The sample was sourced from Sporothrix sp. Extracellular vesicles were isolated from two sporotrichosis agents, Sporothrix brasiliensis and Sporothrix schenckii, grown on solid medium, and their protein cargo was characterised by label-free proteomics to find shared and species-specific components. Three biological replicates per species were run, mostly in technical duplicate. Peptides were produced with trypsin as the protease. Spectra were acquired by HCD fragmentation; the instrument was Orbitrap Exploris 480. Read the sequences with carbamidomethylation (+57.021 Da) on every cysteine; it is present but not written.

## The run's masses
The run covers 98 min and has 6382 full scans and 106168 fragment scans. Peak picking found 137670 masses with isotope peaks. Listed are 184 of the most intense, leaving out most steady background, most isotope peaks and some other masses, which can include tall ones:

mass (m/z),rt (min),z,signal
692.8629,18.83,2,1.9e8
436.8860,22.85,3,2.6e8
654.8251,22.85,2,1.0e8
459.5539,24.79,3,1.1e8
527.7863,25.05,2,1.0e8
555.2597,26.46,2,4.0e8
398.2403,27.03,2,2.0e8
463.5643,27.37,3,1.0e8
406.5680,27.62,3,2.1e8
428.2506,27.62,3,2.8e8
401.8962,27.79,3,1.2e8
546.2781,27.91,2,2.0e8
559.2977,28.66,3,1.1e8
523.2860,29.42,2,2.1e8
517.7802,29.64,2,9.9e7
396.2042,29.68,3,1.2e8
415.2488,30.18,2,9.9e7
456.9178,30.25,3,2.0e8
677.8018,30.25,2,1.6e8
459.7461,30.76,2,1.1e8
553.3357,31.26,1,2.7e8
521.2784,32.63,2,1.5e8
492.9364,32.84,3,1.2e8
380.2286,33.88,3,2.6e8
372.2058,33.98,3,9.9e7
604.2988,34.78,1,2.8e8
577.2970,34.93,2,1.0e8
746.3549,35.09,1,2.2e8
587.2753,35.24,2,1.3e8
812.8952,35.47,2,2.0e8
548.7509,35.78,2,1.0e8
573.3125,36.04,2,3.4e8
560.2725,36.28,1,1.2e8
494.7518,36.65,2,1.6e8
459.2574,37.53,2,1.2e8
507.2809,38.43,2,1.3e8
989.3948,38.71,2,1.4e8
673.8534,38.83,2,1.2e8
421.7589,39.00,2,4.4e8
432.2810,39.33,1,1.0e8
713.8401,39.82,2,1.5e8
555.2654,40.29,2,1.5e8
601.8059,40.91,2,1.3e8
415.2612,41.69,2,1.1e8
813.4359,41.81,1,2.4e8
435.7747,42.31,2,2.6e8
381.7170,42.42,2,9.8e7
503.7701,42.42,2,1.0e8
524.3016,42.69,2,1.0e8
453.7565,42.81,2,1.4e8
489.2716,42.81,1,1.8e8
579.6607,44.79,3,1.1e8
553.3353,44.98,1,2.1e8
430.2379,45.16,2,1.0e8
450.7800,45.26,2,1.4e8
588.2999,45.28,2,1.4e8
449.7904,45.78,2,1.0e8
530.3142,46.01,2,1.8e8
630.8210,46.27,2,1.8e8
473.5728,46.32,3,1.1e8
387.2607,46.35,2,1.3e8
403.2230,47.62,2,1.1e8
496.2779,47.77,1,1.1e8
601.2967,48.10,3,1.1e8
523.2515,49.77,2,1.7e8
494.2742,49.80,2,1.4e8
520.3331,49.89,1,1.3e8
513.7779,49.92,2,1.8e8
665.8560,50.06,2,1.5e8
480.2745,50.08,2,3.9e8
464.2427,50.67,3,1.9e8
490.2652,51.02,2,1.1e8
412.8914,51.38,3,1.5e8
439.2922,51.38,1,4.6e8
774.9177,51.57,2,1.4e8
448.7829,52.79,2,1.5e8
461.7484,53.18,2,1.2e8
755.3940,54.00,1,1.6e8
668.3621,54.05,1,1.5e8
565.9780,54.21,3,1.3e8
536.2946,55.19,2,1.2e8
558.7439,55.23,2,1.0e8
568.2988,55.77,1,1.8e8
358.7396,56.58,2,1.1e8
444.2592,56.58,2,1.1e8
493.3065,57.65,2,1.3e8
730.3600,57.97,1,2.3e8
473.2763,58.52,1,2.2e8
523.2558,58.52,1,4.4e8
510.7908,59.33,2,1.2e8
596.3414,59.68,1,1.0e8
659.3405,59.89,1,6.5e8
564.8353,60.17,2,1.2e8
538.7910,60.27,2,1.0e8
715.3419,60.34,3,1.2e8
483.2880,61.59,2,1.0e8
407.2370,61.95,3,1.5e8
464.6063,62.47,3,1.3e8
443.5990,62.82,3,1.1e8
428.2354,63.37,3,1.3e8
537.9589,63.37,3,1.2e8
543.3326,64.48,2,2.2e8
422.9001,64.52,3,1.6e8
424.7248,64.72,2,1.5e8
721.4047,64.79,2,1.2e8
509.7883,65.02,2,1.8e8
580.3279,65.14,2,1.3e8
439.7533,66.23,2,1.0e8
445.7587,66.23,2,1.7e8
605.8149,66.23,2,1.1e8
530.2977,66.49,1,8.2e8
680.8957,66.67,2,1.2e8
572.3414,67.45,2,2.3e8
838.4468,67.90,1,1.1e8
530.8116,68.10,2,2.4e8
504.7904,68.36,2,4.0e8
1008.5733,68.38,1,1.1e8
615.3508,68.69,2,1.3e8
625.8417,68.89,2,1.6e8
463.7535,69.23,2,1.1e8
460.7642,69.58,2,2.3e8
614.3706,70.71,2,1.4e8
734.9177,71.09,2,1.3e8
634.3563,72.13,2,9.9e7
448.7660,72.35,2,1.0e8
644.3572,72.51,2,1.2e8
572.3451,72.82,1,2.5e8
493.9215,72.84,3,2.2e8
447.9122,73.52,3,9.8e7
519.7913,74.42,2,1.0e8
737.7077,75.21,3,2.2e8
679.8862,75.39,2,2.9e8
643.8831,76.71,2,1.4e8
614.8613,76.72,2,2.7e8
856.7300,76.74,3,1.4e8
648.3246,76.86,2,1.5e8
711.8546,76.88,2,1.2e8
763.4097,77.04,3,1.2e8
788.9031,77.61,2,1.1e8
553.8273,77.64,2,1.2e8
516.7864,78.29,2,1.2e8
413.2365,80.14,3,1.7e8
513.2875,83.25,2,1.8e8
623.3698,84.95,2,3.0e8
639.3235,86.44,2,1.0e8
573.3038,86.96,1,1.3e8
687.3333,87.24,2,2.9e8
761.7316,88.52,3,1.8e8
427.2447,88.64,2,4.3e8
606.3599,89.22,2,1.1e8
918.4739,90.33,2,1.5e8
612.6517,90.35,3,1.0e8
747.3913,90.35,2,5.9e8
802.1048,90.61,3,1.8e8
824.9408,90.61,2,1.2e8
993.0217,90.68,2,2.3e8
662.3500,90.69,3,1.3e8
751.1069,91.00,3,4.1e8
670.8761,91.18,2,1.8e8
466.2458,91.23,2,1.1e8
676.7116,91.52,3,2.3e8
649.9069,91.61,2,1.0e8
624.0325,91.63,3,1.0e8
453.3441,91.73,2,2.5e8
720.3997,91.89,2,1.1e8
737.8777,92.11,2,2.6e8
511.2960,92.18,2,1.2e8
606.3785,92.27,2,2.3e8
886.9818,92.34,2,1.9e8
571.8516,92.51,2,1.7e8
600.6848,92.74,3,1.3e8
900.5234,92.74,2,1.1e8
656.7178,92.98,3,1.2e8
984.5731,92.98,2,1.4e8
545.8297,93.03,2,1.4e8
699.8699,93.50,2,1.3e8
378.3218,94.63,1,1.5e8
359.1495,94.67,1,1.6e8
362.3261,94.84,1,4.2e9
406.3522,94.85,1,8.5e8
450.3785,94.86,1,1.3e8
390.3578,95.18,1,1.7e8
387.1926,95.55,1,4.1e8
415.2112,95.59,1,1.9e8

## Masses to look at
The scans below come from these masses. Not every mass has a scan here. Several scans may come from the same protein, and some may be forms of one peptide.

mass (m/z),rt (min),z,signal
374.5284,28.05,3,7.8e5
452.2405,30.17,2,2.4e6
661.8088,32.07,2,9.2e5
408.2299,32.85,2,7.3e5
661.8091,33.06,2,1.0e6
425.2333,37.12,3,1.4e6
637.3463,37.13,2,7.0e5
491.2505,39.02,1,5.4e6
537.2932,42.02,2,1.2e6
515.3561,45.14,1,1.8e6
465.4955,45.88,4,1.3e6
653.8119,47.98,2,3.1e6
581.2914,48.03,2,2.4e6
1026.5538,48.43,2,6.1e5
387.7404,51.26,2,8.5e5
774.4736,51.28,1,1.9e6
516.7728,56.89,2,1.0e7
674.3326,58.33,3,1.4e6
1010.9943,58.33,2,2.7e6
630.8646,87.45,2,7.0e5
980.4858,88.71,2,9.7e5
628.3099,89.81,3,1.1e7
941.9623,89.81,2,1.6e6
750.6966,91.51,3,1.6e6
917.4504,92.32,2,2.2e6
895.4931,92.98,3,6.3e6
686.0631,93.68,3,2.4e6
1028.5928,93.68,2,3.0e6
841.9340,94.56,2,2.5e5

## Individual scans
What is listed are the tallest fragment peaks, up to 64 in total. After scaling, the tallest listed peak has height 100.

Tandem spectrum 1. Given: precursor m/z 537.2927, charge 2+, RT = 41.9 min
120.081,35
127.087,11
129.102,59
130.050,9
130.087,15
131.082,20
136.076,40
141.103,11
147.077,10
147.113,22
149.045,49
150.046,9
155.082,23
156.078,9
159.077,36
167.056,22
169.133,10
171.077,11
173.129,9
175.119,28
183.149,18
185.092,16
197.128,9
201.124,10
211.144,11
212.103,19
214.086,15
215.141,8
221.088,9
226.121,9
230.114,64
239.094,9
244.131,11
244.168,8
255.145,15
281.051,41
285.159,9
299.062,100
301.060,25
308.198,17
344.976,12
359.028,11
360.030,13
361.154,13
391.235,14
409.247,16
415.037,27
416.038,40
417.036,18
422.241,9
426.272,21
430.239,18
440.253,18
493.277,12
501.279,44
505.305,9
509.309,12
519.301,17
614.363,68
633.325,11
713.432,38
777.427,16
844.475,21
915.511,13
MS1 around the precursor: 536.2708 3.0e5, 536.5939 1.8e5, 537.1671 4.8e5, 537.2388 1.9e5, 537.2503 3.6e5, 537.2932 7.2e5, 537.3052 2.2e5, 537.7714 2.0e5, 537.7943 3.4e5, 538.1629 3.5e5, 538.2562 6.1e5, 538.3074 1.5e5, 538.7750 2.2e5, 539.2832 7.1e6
Plausible peptides:
1. SAAMVLAASPR - 0.99
Source protein: G4 quadruplex nucleic acid binding protein (ARC1, A0ABP0CGH4, Sporothrix eucalyptigena)
Marked peaks: 131.082: a2, 159.077: b2, 175.119: y1, 212.103: b3-H2O, 230.114: b3, 255.145: y2-NH3, 361.154: b4, 430.239: y4, 501.279: y5, 614.363: y6, 713.432: y7, 844.475: y8, 915.511: y9

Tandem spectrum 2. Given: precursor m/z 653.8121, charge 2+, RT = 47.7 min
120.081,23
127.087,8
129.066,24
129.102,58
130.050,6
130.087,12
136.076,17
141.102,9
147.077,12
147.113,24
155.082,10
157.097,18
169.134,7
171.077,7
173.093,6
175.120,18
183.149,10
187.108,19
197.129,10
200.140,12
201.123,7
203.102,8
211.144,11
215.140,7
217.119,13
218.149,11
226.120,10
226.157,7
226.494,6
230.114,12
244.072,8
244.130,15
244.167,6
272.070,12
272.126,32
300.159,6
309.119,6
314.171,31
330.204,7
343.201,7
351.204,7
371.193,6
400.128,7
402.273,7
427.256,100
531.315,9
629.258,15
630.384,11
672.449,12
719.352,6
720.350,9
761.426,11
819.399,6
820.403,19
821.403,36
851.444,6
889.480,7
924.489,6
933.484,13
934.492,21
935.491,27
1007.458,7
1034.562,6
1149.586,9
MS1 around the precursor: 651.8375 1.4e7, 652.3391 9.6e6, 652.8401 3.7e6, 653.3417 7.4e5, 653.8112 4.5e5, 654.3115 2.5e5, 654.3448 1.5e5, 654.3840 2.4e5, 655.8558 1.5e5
Plausible peptides:
1. ECQQMVEALAK - 0.90
Source protein: a variant or close relative of Vacuolar protein sorting-associated protein 1 (VPS1, A0ABP0CWF2, Sporothrix eucalyptigena)
Marked peaks: 129.102: y1-H2O, 130.087: y1-NH3, 147.113: y1, 200.140: y2-H2O, 201.123: y2-NH3, 218.149: y2, 272.070: b2-H2O, 400.128: b3-H2O, 402.273: y4, 531.315: y5, 630.384: y6, 761.426: y7, 889.480: y8

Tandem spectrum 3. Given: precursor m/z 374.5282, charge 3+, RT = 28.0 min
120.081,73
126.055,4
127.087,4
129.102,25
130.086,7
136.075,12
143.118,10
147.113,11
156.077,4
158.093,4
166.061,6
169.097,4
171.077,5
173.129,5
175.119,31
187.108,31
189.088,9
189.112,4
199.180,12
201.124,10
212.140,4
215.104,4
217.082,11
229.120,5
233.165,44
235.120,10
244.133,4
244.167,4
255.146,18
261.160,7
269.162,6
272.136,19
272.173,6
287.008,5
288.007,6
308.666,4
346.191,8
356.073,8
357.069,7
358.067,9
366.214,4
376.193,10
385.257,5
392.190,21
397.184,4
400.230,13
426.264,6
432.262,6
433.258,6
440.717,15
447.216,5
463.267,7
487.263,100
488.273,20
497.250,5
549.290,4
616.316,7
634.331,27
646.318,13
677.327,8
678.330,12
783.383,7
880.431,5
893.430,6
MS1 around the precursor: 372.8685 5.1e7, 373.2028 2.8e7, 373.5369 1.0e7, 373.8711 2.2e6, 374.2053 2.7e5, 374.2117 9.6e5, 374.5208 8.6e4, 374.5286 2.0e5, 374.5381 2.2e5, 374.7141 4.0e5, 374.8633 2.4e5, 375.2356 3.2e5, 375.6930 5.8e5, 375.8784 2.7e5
Plausible peptides:
1. AGIPHDDLQR - 0.90
Source protein: Major facilitator superfamily (MFS) profile domain-containing protein (SEUCBS140593_004722, A0ABP0BR44, Sporothrix eucalyptigena)
Marked peaks: 158.093: y1-NH3, 175.119: y1, 392.190: y6++, 440.717: y7++, 497.250: y8++, 646.318: y5, 783.383: y6, 880.431: y7

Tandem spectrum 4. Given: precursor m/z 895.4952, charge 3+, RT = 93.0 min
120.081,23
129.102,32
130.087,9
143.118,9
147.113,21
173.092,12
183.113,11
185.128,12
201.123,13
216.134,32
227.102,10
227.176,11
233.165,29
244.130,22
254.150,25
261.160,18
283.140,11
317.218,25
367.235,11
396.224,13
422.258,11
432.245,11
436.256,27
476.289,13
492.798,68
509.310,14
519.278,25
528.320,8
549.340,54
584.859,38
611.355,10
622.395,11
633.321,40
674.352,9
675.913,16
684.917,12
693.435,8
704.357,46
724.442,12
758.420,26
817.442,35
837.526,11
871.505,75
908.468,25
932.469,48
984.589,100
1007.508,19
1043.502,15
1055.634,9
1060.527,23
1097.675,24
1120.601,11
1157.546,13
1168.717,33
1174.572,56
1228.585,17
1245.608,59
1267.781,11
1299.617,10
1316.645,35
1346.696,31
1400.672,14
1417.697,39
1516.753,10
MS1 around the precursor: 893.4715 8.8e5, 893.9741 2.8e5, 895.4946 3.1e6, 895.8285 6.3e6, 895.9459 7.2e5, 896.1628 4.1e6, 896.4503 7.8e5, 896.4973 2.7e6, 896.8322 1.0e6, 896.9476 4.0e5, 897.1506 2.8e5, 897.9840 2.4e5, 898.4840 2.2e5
Plausible peptides:
1. FISKPNAIILAVTAANQDLANSDGLK - 0.99
Source protein: Vacuolar protein sorting-associated protein 1 (VPS1, A0ABP0CWF2, Sporothrix eucalyptigena)
Marked peaks: 120.081: F immonium, 129.102: y1-H2O, 130.087: y1-NH3, 147.113: y1, 173.092: internal TA, 183.113: internal IS-H2O, 185.128: internal AI, 201.123: internal IS, 216.134: internal SK, 227.176: internal II, 233.165: a2, 244.130: internal TAA, 261.160: b2, 283.140: internal PNA, 317.218: y3, 396.224: internal PNAI, 432.245: y4, 436.256: b8++, 476.289: b4, 492.798: b9++, 509.310: internal PNAII, 519.278: y5, 549.340: b10++, 584.859: b11++, 622.395: internal PNAIIL, 633.321: y6, 675.913: b13-H2O++, 684.917: b13++, 704.357: y7, 758.420: b7, 817.442: y8, 871.505: b8, 932.469: y9, 984.589: b9, 1043.502: y10-NH3, 1060.527: y10, 1097.675: b10, 1157.546: y11-NH3, 1168.717: b11, 1174.572: y11, 1228.585: y12-NH3, 1245.608: y12, 1267.781: b12, 1299.617: y13-NH3, 1316.645: y13, 1400.672: y14-NH3, 1417.697: y14, 1516.753: y15

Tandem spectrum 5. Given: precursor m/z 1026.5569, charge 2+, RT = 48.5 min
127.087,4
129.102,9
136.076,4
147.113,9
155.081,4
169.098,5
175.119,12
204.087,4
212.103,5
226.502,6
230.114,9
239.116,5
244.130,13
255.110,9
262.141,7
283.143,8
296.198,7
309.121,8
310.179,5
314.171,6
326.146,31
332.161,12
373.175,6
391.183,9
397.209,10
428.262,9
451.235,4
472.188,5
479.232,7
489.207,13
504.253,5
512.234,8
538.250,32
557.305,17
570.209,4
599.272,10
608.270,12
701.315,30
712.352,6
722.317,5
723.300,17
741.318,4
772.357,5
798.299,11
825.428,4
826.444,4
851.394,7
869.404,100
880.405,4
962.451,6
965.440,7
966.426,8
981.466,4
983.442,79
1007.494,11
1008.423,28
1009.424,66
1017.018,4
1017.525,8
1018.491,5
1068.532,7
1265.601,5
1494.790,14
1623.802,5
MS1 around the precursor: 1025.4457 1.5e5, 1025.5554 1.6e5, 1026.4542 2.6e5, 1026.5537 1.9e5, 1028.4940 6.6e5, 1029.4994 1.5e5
Plausible peptides: no confident match

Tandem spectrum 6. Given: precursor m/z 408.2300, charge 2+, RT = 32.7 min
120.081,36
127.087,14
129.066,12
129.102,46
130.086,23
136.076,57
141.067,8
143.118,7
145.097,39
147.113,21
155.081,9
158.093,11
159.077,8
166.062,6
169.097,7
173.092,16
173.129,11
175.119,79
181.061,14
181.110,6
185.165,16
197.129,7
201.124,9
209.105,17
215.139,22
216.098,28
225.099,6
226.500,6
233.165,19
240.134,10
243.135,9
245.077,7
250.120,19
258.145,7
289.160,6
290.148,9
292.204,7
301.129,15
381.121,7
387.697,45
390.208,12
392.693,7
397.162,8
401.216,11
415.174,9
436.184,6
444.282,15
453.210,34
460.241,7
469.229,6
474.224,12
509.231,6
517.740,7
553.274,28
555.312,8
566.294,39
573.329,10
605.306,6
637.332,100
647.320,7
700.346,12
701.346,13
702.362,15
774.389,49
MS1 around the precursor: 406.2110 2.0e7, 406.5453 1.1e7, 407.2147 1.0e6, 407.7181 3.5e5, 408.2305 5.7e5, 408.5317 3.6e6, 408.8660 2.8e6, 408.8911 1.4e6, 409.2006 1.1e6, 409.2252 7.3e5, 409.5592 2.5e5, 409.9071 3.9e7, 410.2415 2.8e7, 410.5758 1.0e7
Plausible peptides:
1. LEEPSLK - 0.90
Source protein: Vacuolar protein sorting-associated protein 1 (VPS1, A0ABP0CWF2, Sporothrix eucalyptigena)
Marked peaks: 129.102: y1-H2O, 130.086: y1-NH3, 147.113: y1, 215.139: a2, 243.135: b2, 444.282: y4, 469.229: b4, 555.312: y5-H2O, 573.329: y5, 702.362: y6

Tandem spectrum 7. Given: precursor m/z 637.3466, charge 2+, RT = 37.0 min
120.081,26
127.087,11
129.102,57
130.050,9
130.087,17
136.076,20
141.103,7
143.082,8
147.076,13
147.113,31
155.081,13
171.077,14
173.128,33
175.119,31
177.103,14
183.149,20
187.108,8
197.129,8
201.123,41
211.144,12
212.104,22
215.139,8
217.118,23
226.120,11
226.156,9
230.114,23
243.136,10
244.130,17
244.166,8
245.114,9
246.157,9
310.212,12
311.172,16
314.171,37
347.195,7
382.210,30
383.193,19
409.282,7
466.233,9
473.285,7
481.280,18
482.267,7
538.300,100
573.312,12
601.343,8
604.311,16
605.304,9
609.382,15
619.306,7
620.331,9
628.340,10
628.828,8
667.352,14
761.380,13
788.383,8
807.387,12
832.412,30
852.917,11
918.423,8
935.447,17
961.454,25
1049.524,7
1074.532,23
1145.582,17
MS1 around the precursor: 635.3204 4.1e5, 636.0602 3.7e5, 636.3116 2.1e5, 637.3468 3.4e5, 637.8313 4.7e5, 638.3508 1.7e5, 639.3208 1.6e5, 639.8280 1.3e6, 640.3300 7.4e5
Plausible peptides:
1. KPIQMSLEAEK - 0.90
Source protein: Vacuolar protein sorting-associated protein 1 (VPS1, A0ABP0CWF2, Sporothrix eucalyptigena)
Marked peaks: 129.102: y1-H2O, 130.087: y1-NH3, 147.113: y1, 226.156: b2, 347.195: y3, 628.340: precursor-H2O++, 628.828: precursor-NH3++, 667.352: b6-H2O, 807.387: y7, 918.423: y8-NH3, 935.447: y8, 1145.582: y10

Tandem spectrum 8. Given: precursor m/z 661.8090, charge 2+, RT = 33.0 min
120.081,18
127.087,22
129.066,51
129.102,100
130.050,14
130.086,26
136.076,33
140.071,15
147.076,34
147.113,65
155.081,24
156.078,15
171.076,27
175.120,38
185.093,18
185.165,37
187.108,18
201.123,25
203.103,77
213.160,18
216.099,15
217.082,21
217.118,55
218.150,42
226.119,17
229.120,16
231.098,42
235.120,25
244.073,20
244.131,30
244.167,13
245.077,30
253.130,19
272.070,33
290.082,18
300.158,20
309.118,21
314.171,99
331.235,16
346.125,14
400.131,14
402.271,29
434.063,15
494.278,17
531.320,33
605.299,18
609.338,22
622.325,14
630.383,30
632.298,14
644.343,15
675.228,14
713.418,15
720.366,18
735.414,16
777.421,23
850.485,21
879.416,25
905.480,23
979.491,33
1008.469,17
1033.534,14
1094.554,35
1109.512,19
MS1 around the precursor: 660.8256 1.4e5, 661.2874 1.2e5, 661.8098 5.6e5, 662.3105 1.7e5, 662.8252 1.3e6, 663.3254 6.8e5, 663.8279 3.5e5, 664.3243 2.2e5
Compared with scan 2, this peptide measures about 15.99 Da heavier. Shared peaks include scan 2's y1, y2, y4, y5 and y6. Shifted by that mass: that scan's y7 to 777.421, y8 to 905.480.
Plausible peptides:
1. ECQQM(ox)VEALAK - 0.99
Source protein: a variant or close relative of Vacuolar protein sorting-associated protein 1 (VPS1, A0ABP0CWF2, Sporothrix eucalyptigena)
Marked peaks: 129.102: y1-H2O, 130.086: y1-NH3, 147.113: y1, 201.123: y2-NH3, 218.150: y2, 272.070: b2-H2O, 290.082: b2, 300.158: internal VEA, 314.171: internal EAL, 331.235: y3, 400.131: b3-H2O, 402.271: y4, 531.320: y5, 630.383: y6, 675.228: b5-H2O, 713.418: y7-CH4SO, 777.421: y7, 905.480: y8, 1033.534: y9

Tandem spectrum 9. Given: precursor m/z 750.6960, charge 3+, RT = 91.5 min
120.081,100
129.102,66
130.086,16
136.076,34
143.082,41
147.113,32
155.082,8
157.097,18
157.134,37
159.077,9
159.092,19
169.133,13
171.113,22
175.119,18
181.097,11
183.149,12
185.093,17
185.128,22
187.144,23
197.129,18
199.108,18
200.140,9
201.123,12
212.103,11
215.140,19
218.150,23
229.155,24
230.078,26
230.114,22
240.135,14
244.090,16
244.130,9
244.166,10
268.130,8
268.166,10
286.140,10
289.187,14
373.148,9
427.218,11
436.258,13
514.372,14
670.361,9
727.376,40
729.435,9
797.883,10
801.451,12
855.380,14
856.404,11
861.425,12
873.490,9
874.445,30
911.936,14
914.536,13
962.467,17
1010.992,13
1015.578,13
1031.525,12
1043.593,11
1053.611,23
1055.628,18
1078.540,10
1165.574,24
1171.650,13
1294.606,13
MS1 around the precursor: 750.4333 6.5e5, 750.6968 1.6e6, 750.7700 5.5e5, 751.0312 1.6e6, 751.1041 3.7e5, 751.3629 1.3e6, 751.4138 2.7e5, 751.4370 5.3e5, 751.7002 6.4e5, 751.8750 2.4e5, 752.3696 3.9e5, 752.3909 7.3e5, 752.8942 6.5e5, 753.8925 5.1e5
Plausible peptides:
1. AASPTLDGDKESGFFGSFFAAK - 0.99
Source protein: Vacuolar protein sorting-associated protein 1 (VPS1, A0ABP0CWF2, Sporothrix eucalyptigena)
Marked peaks: 120.081: F immonium, 129.102: y1-H2O, 130.086: y1-NH3, 143.082: b2, 147.113: y1, 157.097: internal SP-CO, 159.077: internal AS, 171.113: internal PT-CO, 181.097: internal PT-H2O, 185.093: internal SP, 187.144: internal TL-CO, 197.129: internal TL-H2O, 199.108: internal PT, 200.140: y2-H2O, 201.123: y2-NH3, 212.103: b3-H2O, 215.140: internal TL, 218.150: y2, 230.114: b3, 244.130: internal DK, 268.130: internal SPT-H2O, 286.140: internal SPT, 289.187: y3, 427.218: internal PTLD, 436.258: y4, 670.361: y6, 727.376: y7, 797.883: y15++, 855.380: y16++, 874.445: y8, 911.936: y17++, 962.467: y18++, 1010.992: y19++, 1078.540: y10, 1165.574: y11, 1294.606: y12

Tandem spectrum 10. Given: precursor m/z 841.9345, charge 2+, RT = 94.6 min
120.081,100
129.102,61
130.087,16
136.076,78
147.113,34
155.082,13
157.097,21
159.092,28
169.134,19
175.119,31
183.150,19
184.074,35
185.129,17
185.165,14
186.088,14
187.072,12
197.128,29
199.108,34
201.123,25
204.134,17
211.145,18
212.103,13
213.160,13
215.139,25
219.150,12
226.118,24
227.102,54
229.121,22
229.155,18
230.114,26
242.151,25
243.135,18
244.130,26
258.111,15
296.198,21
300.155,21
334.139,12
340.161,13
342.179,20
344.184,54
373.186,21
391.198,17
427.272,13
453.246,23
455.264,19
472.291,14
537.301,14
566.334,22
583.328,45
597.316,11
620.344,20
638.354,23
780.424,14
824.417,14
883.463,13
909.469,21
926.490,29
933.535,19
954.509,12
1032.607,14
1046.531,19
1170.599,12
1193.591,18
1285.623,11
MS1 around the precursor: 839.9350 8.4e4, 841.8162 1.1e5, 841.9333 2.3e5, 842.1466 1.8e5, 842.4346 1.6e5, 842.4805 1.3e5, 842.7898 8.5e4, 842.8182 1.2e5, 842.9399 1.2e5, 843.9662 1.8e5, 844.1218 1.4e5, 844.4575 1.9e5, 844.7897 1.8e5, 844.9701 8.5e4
Plausible peptides:
1. (carb)-ISFVFHELYSNGVK - 0.90
Source protein: Vacuolar protein sorting-associated protein 1 (VPS1, A0ABP0CWF2, Sporothrix eucalyptigena)
Marked peaks: 120.081: F immonium, 129.102: a1, 130.087: y1-NH3, 136.076: Y immonium, 147.113: y1, 157.097: b1, 226.118: b2-H2O, 229.155: y2-NH3, 244.130: b2, 373.186: b3-H2O, 391.198: b3, 780.424: y7, 909.469: y8, 1046.531: y9, 1193.591: y10

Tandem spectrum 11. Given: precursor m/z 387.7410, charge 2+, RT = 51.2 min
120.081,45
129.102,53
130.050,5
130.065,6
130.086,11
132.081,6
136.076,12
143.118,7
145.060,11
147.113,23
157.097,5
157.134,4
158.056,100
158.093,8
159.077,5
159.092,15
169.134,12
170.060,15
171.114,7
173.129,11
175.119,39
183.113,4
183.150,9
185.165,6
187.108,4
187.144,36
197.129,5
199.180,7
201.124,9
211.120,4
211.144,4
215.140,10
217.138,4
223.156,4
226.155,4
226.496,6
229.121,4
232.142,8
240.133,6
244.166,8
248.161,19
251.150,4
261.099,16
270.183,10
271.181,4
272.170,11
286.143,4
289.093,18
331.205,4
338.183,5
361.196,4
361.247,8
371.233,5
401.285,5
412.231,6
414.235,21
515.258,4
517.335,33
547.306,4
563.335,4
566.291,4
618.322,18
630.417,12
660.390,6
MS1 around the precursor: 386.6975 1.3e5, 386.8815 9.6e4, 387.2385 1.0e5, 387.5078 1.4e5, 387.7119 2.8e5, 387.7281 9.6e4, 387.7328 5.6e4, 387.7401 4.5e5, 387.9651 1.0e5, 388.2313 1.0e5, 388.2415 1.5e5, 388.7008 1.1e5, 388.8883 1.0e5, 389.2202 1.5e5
Plausible peptides:
1. (carb)-TIGVLTK - 0.90
Source protein: Vacuolar protein sorting-associated protein 1 (VPS1, A0ABP0CWF2, Sporothrix eucalyptigena)
Marked peaks: 129.102: y1-H2O, 130.086: y1-NH3, 145.060: b1, 147.113: y1, 240.133: b2-H2O, 248.161: y2, 361.247: y3, 414.235: b4, 517.335: y5, 630.417: y6

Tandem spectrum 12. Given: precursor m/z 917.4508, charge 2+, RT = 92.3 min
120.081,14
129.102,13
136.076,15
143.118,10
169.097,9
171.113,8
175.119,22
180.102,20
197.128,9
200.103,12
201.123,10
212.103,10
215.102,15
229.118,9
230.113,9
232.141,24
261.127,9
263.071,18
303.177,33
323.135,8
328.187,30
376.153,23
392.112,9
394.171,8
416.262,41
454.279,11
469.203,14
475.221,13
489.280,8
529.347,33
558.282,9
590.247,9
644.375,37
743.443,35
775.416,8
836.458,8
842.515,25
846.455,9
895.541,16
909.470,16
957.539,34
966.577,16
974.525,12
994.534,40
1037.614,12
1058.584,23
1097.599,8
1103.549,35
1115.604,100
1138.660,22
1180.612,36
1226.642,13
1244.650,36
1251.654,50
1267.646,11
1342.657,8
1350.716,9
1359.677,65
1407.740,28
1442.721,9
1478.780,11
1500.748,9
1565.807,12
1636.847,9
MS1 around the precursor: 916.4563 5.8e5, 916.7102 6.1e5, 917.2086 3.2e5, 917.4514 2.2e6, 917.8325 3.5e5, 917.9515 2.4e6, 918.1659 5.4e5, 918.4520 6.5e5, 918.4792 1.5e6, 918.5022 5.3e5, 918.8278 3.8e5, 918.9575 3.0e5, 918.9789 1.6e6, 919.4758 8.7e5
Plausible peptides:
1. VDLM(ox)DEGTDVVDILAGR - 0.99
Source protein: Vacuolar protein sorting-associated protein 1 (VPS1, A0ABP0CWF2, Sporothrix eucalyptigena)
Marked peaks: 175.119: y1, 201.123: internal DL-CO, 215.102: b2, 229.118: internal DL, 232.141: y2, 261.127: internal LM(ox), 263.071: internal M(ox)D, 303.177: y3, 328.187: b3, 376.153: internal DLM(ox), 392.112: internal M(ox)DE, 416.262: y4, 475.221: b4, 529.347: y5, 590.247: b5, 644.375: y6, 743.443: y7, 842.515: y8, 957.539: y9, 1058.584: y10, 1097.599: y11-H2O, 1115.604: y11, 1226.642: y12-H2O, 1244.650: y12, 1342.657: y13-NH3, 1359.677: y13, 1442.721: y14-CH4SO

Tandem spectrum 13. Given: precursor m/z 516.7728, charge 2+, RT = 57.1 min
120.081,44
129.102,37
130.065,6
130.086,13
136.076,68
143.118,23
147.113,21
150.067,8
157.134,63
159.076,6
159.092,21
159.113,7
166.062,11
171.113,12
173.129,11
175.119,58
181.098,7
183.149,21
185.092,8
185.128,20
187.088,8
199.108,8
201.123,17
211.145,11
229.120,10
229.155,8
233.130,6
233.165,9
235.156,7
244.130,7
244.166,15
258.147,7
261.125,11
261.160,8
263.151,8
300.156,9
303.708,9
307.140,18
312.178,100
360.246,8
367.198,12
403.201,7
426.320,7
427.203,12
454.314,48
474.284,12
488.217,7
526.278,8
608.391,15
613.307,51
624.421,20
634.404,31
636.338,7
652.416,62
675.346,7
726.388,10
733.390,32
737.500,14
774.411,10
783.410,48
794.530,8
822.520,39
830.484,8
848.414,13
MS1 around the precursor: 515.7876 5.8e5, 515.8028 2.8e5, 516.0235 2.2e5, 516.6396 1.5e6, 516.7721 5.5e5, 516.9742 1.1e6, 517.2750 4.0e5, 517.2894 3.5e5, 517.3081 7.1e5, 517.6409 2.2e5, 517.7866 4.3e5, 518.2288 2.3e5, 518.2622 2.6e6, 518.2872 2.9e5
Plausible peptides:
1. AIDPFDQVK - 0.98
Source protein: Vacuolar protein sorting-associated protein 1 (VPS1, A0ABP0CWF2, Sporothrix eucalyptigena)
Marked peaks: 120.081: F immonium, 129.102: y1-H2O, 130.086: y1-NH3, 147.113: y1, 157.134: a2, 185.128: b2, 229.155: y2-NH3, 300.156: b3, 367.198: y6++, 636.338: y5, 733.390: y6, 848.414: y7

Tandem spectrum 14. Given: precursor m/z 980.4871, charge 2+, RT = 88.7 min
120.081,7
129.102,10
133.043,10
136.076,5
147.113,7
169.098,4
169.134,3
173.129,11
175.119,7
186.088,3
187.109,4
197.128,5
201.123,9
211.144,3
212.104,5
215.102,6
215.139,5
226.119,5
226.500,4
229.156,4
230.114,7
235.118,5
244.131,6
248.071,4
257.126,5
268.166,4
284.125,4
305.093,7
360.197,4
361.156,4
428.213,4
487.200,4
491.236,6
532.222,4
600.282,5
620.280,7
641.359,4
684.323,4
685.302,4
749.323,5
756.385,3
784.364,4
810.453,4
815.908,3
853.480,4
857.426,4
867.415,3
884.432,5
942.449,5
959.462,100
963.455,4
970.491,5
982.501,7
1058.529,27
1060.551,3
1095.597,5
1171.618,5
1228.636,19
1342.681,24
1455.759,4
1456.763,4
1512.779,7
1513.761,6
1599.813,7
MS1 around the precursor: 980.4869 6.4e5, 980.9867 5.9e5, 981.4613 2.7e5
Plausible peptides:
1. TVCSGLNGLVPLEEMQGR - 0.99
Source protein: G4 quadruplex nucleic acid binding protein (ARC1, A0ABP0CGH4, Sporothrix eucalyptigena)
Marked peaks: 133.043: C(cam) immonium, 169.134: internal VP-CO, 173.129: a2, 175.119: y1, 186.088: internal QG, 197.128: internal VP, 201.123: b2, 211.144: internal PL, 248.071: internal CS, 305.093: internal CSG, 360.197: y3, 361.156: b3, 487.200: b5-H2O, 491.236: y4, 600.282: b6-H2O, 620.280: y5, 749.323: y6, 884.432: b9-H2O, 959.462: y8, 1058.529: y9, 1171.618: y10, 1228.636: y11, 1342.681: y12, 1455.759: y13, 1456.763: y13 isotope, 1512.779: y14, 1599.813: y15

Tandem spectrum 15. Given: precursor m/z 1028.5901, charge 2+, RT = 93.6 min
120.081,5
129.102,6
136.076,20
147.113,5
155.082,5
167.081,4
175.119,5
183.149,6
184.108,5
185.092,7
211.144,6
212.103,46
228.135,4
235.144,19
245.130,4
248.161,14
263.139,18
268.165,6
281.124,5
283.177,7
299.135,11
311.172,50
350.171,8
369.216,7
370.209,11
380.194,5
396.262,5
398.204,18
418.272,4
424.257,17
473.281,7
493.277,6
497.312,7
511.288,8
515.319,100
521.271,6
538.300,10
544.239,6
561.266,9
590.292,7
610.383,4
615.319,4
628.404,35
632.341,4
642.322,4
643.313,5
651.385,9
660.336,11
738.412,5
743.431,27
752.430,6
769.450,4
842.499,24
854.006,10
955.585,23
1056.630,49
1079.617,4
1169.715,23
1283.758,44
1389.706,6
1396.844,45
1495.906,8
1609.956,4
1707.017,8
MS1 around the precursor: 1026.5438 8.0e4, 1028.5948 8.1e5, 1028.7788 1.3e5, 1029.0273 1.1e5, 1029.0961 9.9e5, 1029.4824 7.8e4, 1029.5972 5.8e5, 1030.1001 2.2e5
Plausible peptides:
1. VYSPNVLNLTLVDLPGLTK - 0.99
Source protein: Vacuolar protein sorting-associated protein 1 (VPS1, A0ABP0CWF2, Sporothrix eucalyptigena)
Marked peaks: 129.102: y1-H2O, 136.076: Y immonium, 147.113: y1, 155.082: internal PG, 167.081: internal SP-H2O, 183.149: internal LP-CO, 184.108: internal PN-CO, 185.092: internal SP, 211.144: internal LP, 212.103: internal PN, 228.135: internal LN, 235.144: a2, 245.130: b2-H2O, 248.161: y2, 263.139: b2, 268.165: internal LPG, 281.124: internal SPN-H2O, 299.135: internal SPN, 311.172: internal PNV, 350.171: b3, 369.216: internal PGLT, 398.204: internal SPNV, 424.257: internal PNVL, 497.312: y5-H2O, 515.319: y5, 538.300: internal PNVLN, 544.239: b5-NH3, 561.266: b5, 628.404: y6, 632.341: a6, 642.322: b6-H2O, 643.313: b6-NH3, 651.385: internal PNVLNL, 660.336: b6, 743.431: y7, 842.499: y8, 854.006: y16++, 955.585: y9, 1056.630: y10, 1169.715: y11, 1283.758: y12, 1396.844: y13, 1495.906: y14, 1609.956: y15, 1707.017: y16

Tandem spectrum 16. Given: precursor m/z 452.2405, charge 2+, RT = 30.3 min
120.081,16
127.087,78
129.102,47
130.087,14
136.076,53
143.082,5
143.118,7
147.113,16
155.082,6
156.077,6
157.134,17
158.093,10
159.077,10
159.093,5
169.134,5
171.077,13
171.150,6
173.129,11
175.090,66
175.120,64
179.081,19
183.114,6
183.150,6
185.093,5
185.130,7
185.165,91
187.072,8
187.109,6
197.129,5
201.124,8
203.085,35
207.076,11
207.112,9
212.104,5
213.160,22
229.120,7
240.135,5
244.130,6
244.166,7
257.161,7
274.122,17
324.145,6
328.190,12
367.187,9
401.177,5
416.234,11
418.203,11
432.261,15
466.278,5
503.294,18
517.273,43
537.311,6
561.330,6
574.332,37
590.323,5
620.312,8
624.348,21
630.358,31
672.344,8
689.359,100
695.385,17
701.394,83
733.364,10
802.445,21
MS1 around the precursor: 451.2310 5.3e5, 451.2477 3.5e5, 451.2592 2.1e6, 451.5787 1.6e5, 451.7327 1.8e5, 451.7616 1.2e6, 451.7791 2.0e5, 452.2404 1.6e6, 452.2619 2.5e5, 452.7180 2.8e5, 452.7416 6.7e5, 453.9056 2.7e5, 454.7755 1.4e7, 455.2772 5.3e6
Plausible peptides:
1. AMAIVNER - 0.99
Source protein: Vacuolar protein sorting-associated protein 1 (VPS1, A0ABP0CWF2, Sporothrix eucalyptigena)
Marked peaks: 158.093: y1-NH3, 175.090: a2, 175.120: y1, 203.085: b2, 274.122: b3, 401.177: y3-NH3, 418.203: y3, 517.273: y4, 630.358: y5, 701.394: y6

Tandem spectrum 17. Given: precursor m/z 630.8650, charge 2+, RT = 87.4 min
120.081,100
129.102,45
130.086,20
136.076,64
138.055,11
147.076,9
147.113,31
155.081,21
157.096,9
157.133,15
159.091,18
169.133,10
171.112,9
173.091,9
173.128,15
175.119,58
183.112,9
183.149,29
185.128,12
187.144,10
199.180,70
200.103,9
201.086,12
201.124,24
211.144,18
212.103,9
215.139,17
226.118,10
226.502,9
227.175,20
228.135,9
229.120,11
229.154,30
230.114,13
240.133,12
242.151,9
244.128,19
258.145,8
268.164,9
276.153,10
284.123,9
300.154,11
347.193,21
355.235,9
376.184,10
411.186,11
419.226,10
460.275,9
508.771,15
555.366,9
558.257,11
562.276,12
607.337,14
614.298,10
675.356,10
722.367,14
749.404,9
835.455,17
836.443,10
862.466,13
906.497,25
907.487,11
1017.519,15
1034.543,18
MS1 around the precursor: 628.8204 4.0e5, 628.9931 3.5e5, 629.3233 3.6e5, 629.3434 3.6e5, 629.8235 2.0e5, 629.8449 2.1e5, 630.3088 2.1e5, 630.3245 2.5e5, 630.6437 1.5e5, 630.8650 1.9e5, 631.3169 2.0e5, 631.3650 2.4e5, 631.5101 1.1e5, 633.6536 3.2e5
Plausible peptides:
1. IIQALDFIAEK - 0.99
Source protein: Glucosamine 6-phosphate N-acetyltransferase (GNA1, A0ABP0B7J2, Sporothrix eucalyptigena)
Marked peaks: 120.081: F immonium, 129.102: y1-H2O, 130.086: y1-NH3, 147.113: y1, 199.180: a2, 227.175: b2, 258.145: y2-H2O, 276.153: y2, 300.154: internal ALD, 347.193: y3, 355.235: b3, 376.184: internal LDF, 460.275: y4, 508.771: y9-H2O++, 607.337: y5, 722.367: y6, 835.455: y7, 906.497: y8, 1017.519: y9-NH3, 1034.543: y9

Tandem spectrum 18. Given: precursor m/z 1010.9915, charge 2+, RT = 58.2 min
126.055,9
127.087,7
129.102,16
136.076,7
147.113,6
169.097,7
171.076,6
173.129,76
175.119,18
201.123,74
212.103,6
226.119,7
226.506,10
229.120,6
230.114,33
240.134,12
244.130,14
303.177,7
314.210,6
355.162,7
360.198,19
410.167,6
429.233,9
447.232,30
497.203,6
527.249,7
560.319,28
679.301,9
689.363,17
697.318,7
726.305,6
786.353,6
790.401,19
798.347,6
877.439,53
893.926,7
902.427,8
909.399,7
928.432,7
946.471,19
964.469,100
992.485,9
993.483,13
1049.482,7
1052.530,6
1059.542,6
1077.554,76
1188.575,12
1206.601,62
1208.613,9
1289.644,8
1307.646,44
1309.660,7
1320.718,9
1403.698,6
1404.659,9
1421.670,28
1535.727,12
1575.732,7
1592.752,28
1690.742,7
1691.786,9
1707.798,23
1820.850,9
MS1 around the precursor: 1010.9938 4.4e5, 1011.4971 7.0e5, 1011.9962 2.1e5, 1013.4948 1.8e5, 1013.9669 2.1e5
Plausible peptides:
1. TVLDGNNTELSSTELSGGAR - 0.99
Source protein: Vacuolar protein sorting-associated protein 1 (VPS1, A0ABP0CWF2, Sporothrix eucalyptigena)
Marked peaks: 173.129: a2, 175.119: y1, 201.123: b2, 229.120: internal LD, 303.177: y3, 314.210: b3, 360.198: y4, 429.233: b4, 447.232: y5, 560.319: y6, 689.363: y7, 697.318: b7-NH3, 790.401: y8, 877.439: y9, 902.427: y18-NH3++, 946.471: y10-H2O, 964.469: y10, 1059.542: y11-H2O, 1077.554: y11, 1188.575: y12-H2O, 1206.601: y12, 1289.644: y13-H2O, 1307.646: y13, 1403.698: y14-H2O, 1404.659: y14-NH3, 1421.670: y14, 1535.727: y15, 1575.732: y16-NH3, 1592.752: y16, 1690.742: y17-NH3, 1707.798: y17, 1820.850: y18

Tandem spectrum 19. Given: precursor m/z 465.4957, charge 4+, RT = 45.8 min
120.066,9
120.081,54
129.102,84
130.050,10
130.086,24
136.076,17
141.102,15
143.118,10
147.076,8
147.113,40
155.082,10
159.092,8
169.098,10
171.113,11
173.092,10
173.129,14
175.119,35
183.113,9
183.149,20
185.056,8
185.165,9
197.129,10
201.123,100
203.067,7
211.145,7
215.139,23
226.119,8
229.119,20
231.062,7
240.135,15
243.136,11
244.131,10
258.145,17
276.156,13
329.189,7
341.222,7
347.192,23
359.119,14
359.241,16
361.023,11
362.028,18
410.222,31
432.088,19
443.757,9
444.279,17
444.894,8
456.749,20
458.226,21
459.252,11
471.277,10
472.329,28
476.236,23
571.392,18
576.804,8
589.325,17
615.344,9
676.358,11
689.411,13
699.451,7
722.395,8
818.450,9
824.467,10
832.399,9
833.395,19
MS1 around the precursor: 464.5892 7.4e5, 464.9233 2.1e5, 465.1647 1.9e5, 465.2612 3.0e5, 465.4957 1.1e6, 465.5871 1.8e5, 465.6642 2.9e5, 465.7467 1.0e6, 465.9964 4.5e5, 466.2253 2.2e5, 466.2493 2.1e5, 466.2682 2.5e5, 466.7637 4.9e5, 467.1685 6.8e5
Plausible peptides:
1. DIDNKKPIQMSLEAEK - 0.90
Source protein: Vacuolar protein sorting-associated protein 1 (VPS1, A0ABP0CWF2, Sporothrix eucalyptigena)
Marked peaks: 129.102: y1-H2O, 130.086: y1-NH3, 147.113: y1, 201.123: a2, 229.119: b2, 258.145: y2-H2O, 276.156: y2, 347.192: y3, 458.226: y4-H2O, 476.236: y4, 589.325: y5, 676.358: y6

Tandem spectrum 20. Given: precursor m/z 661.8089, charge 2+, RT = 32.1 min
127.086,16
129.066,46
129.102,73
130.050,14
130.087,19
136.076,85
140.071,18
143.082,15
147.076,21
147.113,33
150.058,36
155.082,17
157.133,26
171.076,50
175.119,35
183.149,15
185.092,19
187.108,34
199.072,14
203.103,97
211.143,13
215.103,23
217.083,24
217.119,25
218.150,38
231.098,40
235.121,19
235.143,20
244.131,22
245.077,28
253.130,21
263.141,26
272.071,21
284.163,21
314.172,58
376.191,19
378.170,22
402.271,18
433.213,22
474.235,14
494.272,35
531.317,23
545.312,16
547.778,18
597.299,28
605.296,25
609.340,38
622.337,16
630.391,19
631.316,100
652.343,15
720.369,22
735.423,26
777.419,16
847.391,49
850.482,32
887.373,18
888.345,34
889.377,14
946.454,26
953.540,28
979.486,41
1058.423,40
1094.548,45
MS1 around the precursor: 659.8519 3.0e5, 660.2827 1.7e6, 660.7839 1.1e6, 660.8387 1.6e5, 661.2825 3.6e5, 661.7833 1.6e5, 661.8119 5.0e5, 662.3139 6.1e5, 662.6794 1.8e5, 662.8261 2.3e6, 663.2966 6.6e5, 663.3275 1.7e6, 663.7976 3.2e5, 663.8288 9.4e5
The same precursor as scan 8. The peaks in common include scan 8's y1, y2, y4, y5 and y7.
Plausible peptides:
1. ECQQM(ox)VEALAK - 0.90
Source protein: a variant or close relative of Vacuolar protein sorting-associated protein 1 (VPS1, A0ABP0CWF2, Sporothrix eucalyptigena)
Marked peaks: 129.102: y1-H2O, 130.087: y1-NH3, 147.113: y1, 218.150: y2, 272.071: b2-H2O, 402.271: y4, 531.317: y5, 777.419: y7

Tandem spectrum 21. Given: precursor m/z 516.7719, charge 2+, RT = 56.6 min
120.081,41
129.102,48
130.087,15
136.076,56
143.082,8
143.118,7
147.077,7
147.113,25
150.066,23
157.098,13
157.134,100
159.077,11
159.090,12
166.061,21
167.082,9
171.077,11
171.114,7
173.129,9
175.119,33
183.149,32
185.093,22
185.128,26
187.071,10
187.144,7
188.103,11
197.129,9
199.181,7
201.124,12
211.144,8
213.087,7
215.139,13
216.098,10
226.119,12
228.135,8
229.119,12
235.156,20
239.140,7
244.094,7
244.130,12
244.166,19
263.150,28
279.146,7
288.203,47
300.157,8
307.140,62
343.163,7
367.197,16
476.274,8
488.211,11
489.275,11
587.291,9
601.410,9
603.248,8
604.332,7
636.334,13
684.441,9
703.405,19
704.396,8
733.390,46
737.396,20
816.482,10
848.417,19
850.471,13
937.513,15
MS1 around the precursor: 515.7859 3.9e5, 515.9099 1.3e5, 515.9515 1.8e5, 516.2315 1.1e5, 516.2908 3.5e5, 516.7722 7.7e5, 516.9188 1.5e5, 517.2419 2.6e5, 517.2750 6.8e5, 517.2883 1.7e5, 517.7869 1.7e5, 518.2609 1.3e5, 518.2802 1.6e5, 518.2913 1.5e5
Same precursor as scan 13. The peaks in common include that scan's b2, b3, y1, y5, y6, y6++ and y7.
Plausible peptides:
1. AIDPFDQVK - 0.99
Source protein: Vacuolar protein sorting-associated protein 1 (VPS1, A0ABP0CWF2, Sporothrix eucalyptigena)
Marked peaks: 120.081: F immonium, 129.102: y1-H2O, 130.087: y1-NH3, 147.113: y1, 157.134: a2, 185.128: b2, 300.157: b3, 343.163: internal DQV, 367.197: y6++, 488.211: internal PFDQ, 489.275: y4, 636.334: y5, 733.390: y6, 848.417: y7

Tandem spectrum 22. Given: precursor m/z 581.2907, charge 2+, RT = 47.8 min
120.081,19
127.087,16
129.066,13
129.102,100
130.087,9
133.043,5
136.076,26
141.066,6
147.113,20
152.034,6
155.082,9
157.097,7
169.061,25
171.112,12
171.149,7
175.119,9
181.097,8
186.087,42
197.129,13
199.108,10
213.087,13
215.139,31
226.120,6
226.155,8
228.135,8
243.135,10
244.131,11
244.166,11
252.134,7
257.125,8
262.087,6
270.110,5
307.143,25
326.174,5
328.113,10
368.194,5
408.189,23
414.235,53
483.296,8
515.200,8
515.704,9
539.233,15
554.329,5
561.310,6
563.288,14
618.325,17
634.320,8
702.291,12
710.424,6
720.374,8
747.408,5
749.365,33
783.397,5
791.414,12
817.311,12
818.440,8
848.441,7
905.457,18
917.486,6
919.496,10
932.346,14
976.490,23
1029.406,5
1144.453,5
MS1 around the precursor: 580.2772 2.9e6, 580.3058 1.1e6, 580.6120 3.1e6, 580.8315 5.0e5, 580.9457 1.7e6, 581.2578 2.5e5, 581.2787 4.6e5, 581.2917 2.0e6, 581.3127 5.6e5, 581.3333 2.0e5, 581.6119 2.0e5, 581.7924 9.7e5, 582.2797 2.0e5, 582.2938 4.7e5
Plausible peptides:
1. NAQVMEGWVK - 0.90
Source protein: Dynactin 2 (SEUCBS140593_003303, A0ABP0BDS7, Sporothrix eucalyptigena)
Marked peaks: 129.102: y1-H2O, 130.087: y1-NH3, 147.113: y1, 169.061: b2-NH3, 186.087: b2, 618.325: y5, 749.365: y6, 848.441: y7, 976.490: y8

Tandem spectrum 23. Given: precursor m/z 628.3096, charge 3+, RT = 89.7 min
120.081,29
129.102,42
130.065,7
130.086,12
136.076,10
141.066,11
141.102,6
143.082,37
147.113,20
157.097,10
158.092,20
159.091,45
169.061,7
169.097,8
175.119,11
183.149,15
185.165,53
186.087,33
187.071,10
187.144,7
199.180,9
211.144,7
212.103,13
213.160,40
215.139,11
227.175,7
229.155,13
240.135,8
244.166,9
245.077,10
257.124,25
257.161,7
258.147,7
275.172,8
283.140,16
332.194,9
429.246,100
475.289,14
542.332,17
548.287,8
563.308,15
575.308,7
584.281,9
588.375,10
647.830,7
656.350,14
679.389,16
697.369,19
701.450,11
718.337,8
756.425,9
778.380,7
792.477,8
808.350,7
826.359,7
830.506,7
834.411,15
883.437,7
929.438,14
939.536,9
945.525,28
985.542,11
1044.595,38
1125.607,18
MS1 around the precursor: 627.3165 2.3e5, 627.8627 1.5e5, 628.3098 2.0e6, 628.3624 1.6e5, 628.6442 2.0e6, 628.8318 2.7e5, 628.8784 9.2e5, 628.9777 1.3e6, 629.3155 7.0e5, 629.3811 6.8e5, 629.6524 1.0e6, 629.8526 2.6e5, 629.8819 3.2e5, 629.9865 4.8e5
Plausible peptides:
1. AANADEWGEFLHIPGQK - 0.99
Source protein: Vacuolar protein sorting-associated protein 1 (VPS1, A0ABP0CWF2, Sporothrix eucalyptigena)
Marked peaks: 120.081: F immonium, 129.102: y1-H2O, 130.086: y1-NH3, 143.082: b2, 147.113: y1, 159.091: W immonium, 257.124: b3, 257.161: y2-H2O, 258.147: y2-NH3, 275.172: y2, 283.140: internal PGQ, 332.194: y3, 429.246: y4, 542.332: y5, 563.308: y10++, 647.830: y11-NH3++, 656.350: y11++, 679.389: y6, 778.380: y13++, 792.477: y7, 939.536: y8, 1125.607: y10
Another precursor seems to contribute: VLVDELISLQK (2+, m/z 628.88): 213.160: b2, 475.289: y4, 588.375: y5, 945.525: y8, 1044.595: y9

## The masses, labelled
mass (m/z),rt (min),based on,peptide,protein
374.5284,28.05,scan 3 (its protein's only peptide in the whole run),AGIPHDDLQR,Major facilitator superfamily (MFS) profile domain-containing protein (A0ABP0BR44) (rests on one peptide)
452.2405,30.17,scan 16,AMAIVNER,VPS1
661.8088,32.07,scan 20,ECQQM(ox)VEALAK,a variant or close relative of VPS1
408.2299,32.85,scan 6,LEEPSLK,VPS1
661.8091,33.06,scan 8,ECQQM(ox)VEALAK,a variant or close relative of VPS1
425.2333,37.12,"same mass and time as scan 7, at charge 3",KPIQMSLEAEK,VPS1
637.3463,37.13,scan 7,KPIQMSLEAEK,VPS1
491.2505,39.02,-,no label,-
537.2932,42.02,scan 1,SAAMVLAASPR,ARC1
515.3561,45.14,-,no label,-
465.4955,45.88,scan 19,DIDNKKPIQMSLEAEK,VPS1
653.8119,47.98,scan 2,ECQQMVEALAK,a variant or close relative of VPS1
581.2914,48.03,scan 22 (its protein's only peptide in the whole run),NAQVMEGWVK,Dynactin 2 (A0ABP0BDS7) (rests on one peptide)
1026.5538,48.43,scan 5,no label,-
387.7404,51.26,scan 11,(carb)-TIGVLTK,VPS1
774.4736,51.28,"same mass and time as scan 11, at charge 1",(carb)-TIGVLTK,VPS1
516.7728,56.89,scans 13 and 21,AIDPFDQVK,VPS1
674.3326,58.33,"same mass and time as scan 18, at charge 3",TVLDGNNTELSSTELSGGAR,VPS1
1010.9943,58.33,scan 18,TVLDGNNTELSSTELSGGAR,VPS1
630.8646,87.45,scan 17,IIQALDFIAEK,GNA1
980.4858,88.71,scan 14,TVCSGLNGLVPLEEMQGR,ARC1
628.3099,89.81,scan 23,AANADEWGEFLHIPGQK,VPS1
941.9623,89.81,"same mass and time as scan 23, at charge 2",AANADEWGEFLHIPGQK,VPS1
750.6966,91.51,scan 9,AASPTLDGDKESGFFGSFFAAK,VPS1
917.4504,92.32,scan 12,VDLM(ox)DEGTDVVDILAGR,VPS1
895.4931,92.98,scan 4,FISKPNAIILAVTAANQDLANSDGLK,VPS1
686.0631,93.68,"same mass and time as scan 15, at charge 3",VYSPNVLNLTLVDLPGLTK,VPS1
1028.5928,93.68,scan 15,VYSPNVLNLTLVDLPGLTK,VPS1
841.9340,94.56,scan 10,(carb)-ISFVFHELYSNGVK,VPS1

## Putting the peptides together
- Scans 1 and 14: 2 peptides of G4 quadruplex nucleic acid binding protein (ARC1, A0ABP0CGH4, Sporothrix eucalyptigena). These scans cover residues 265-282 and 300-310 of its 410 residues.
- Scans 2, 4, 6, 7, 8, 9, 10, 11, 12, 13, 15, 16, 18, 19, 20, 21 and 23: 14 peptides of Vacuolar protein sorting-associated protein 1 (VPS1, A0ABP0CWF2, Sporothrix eucalyptigena) or of its close relatives.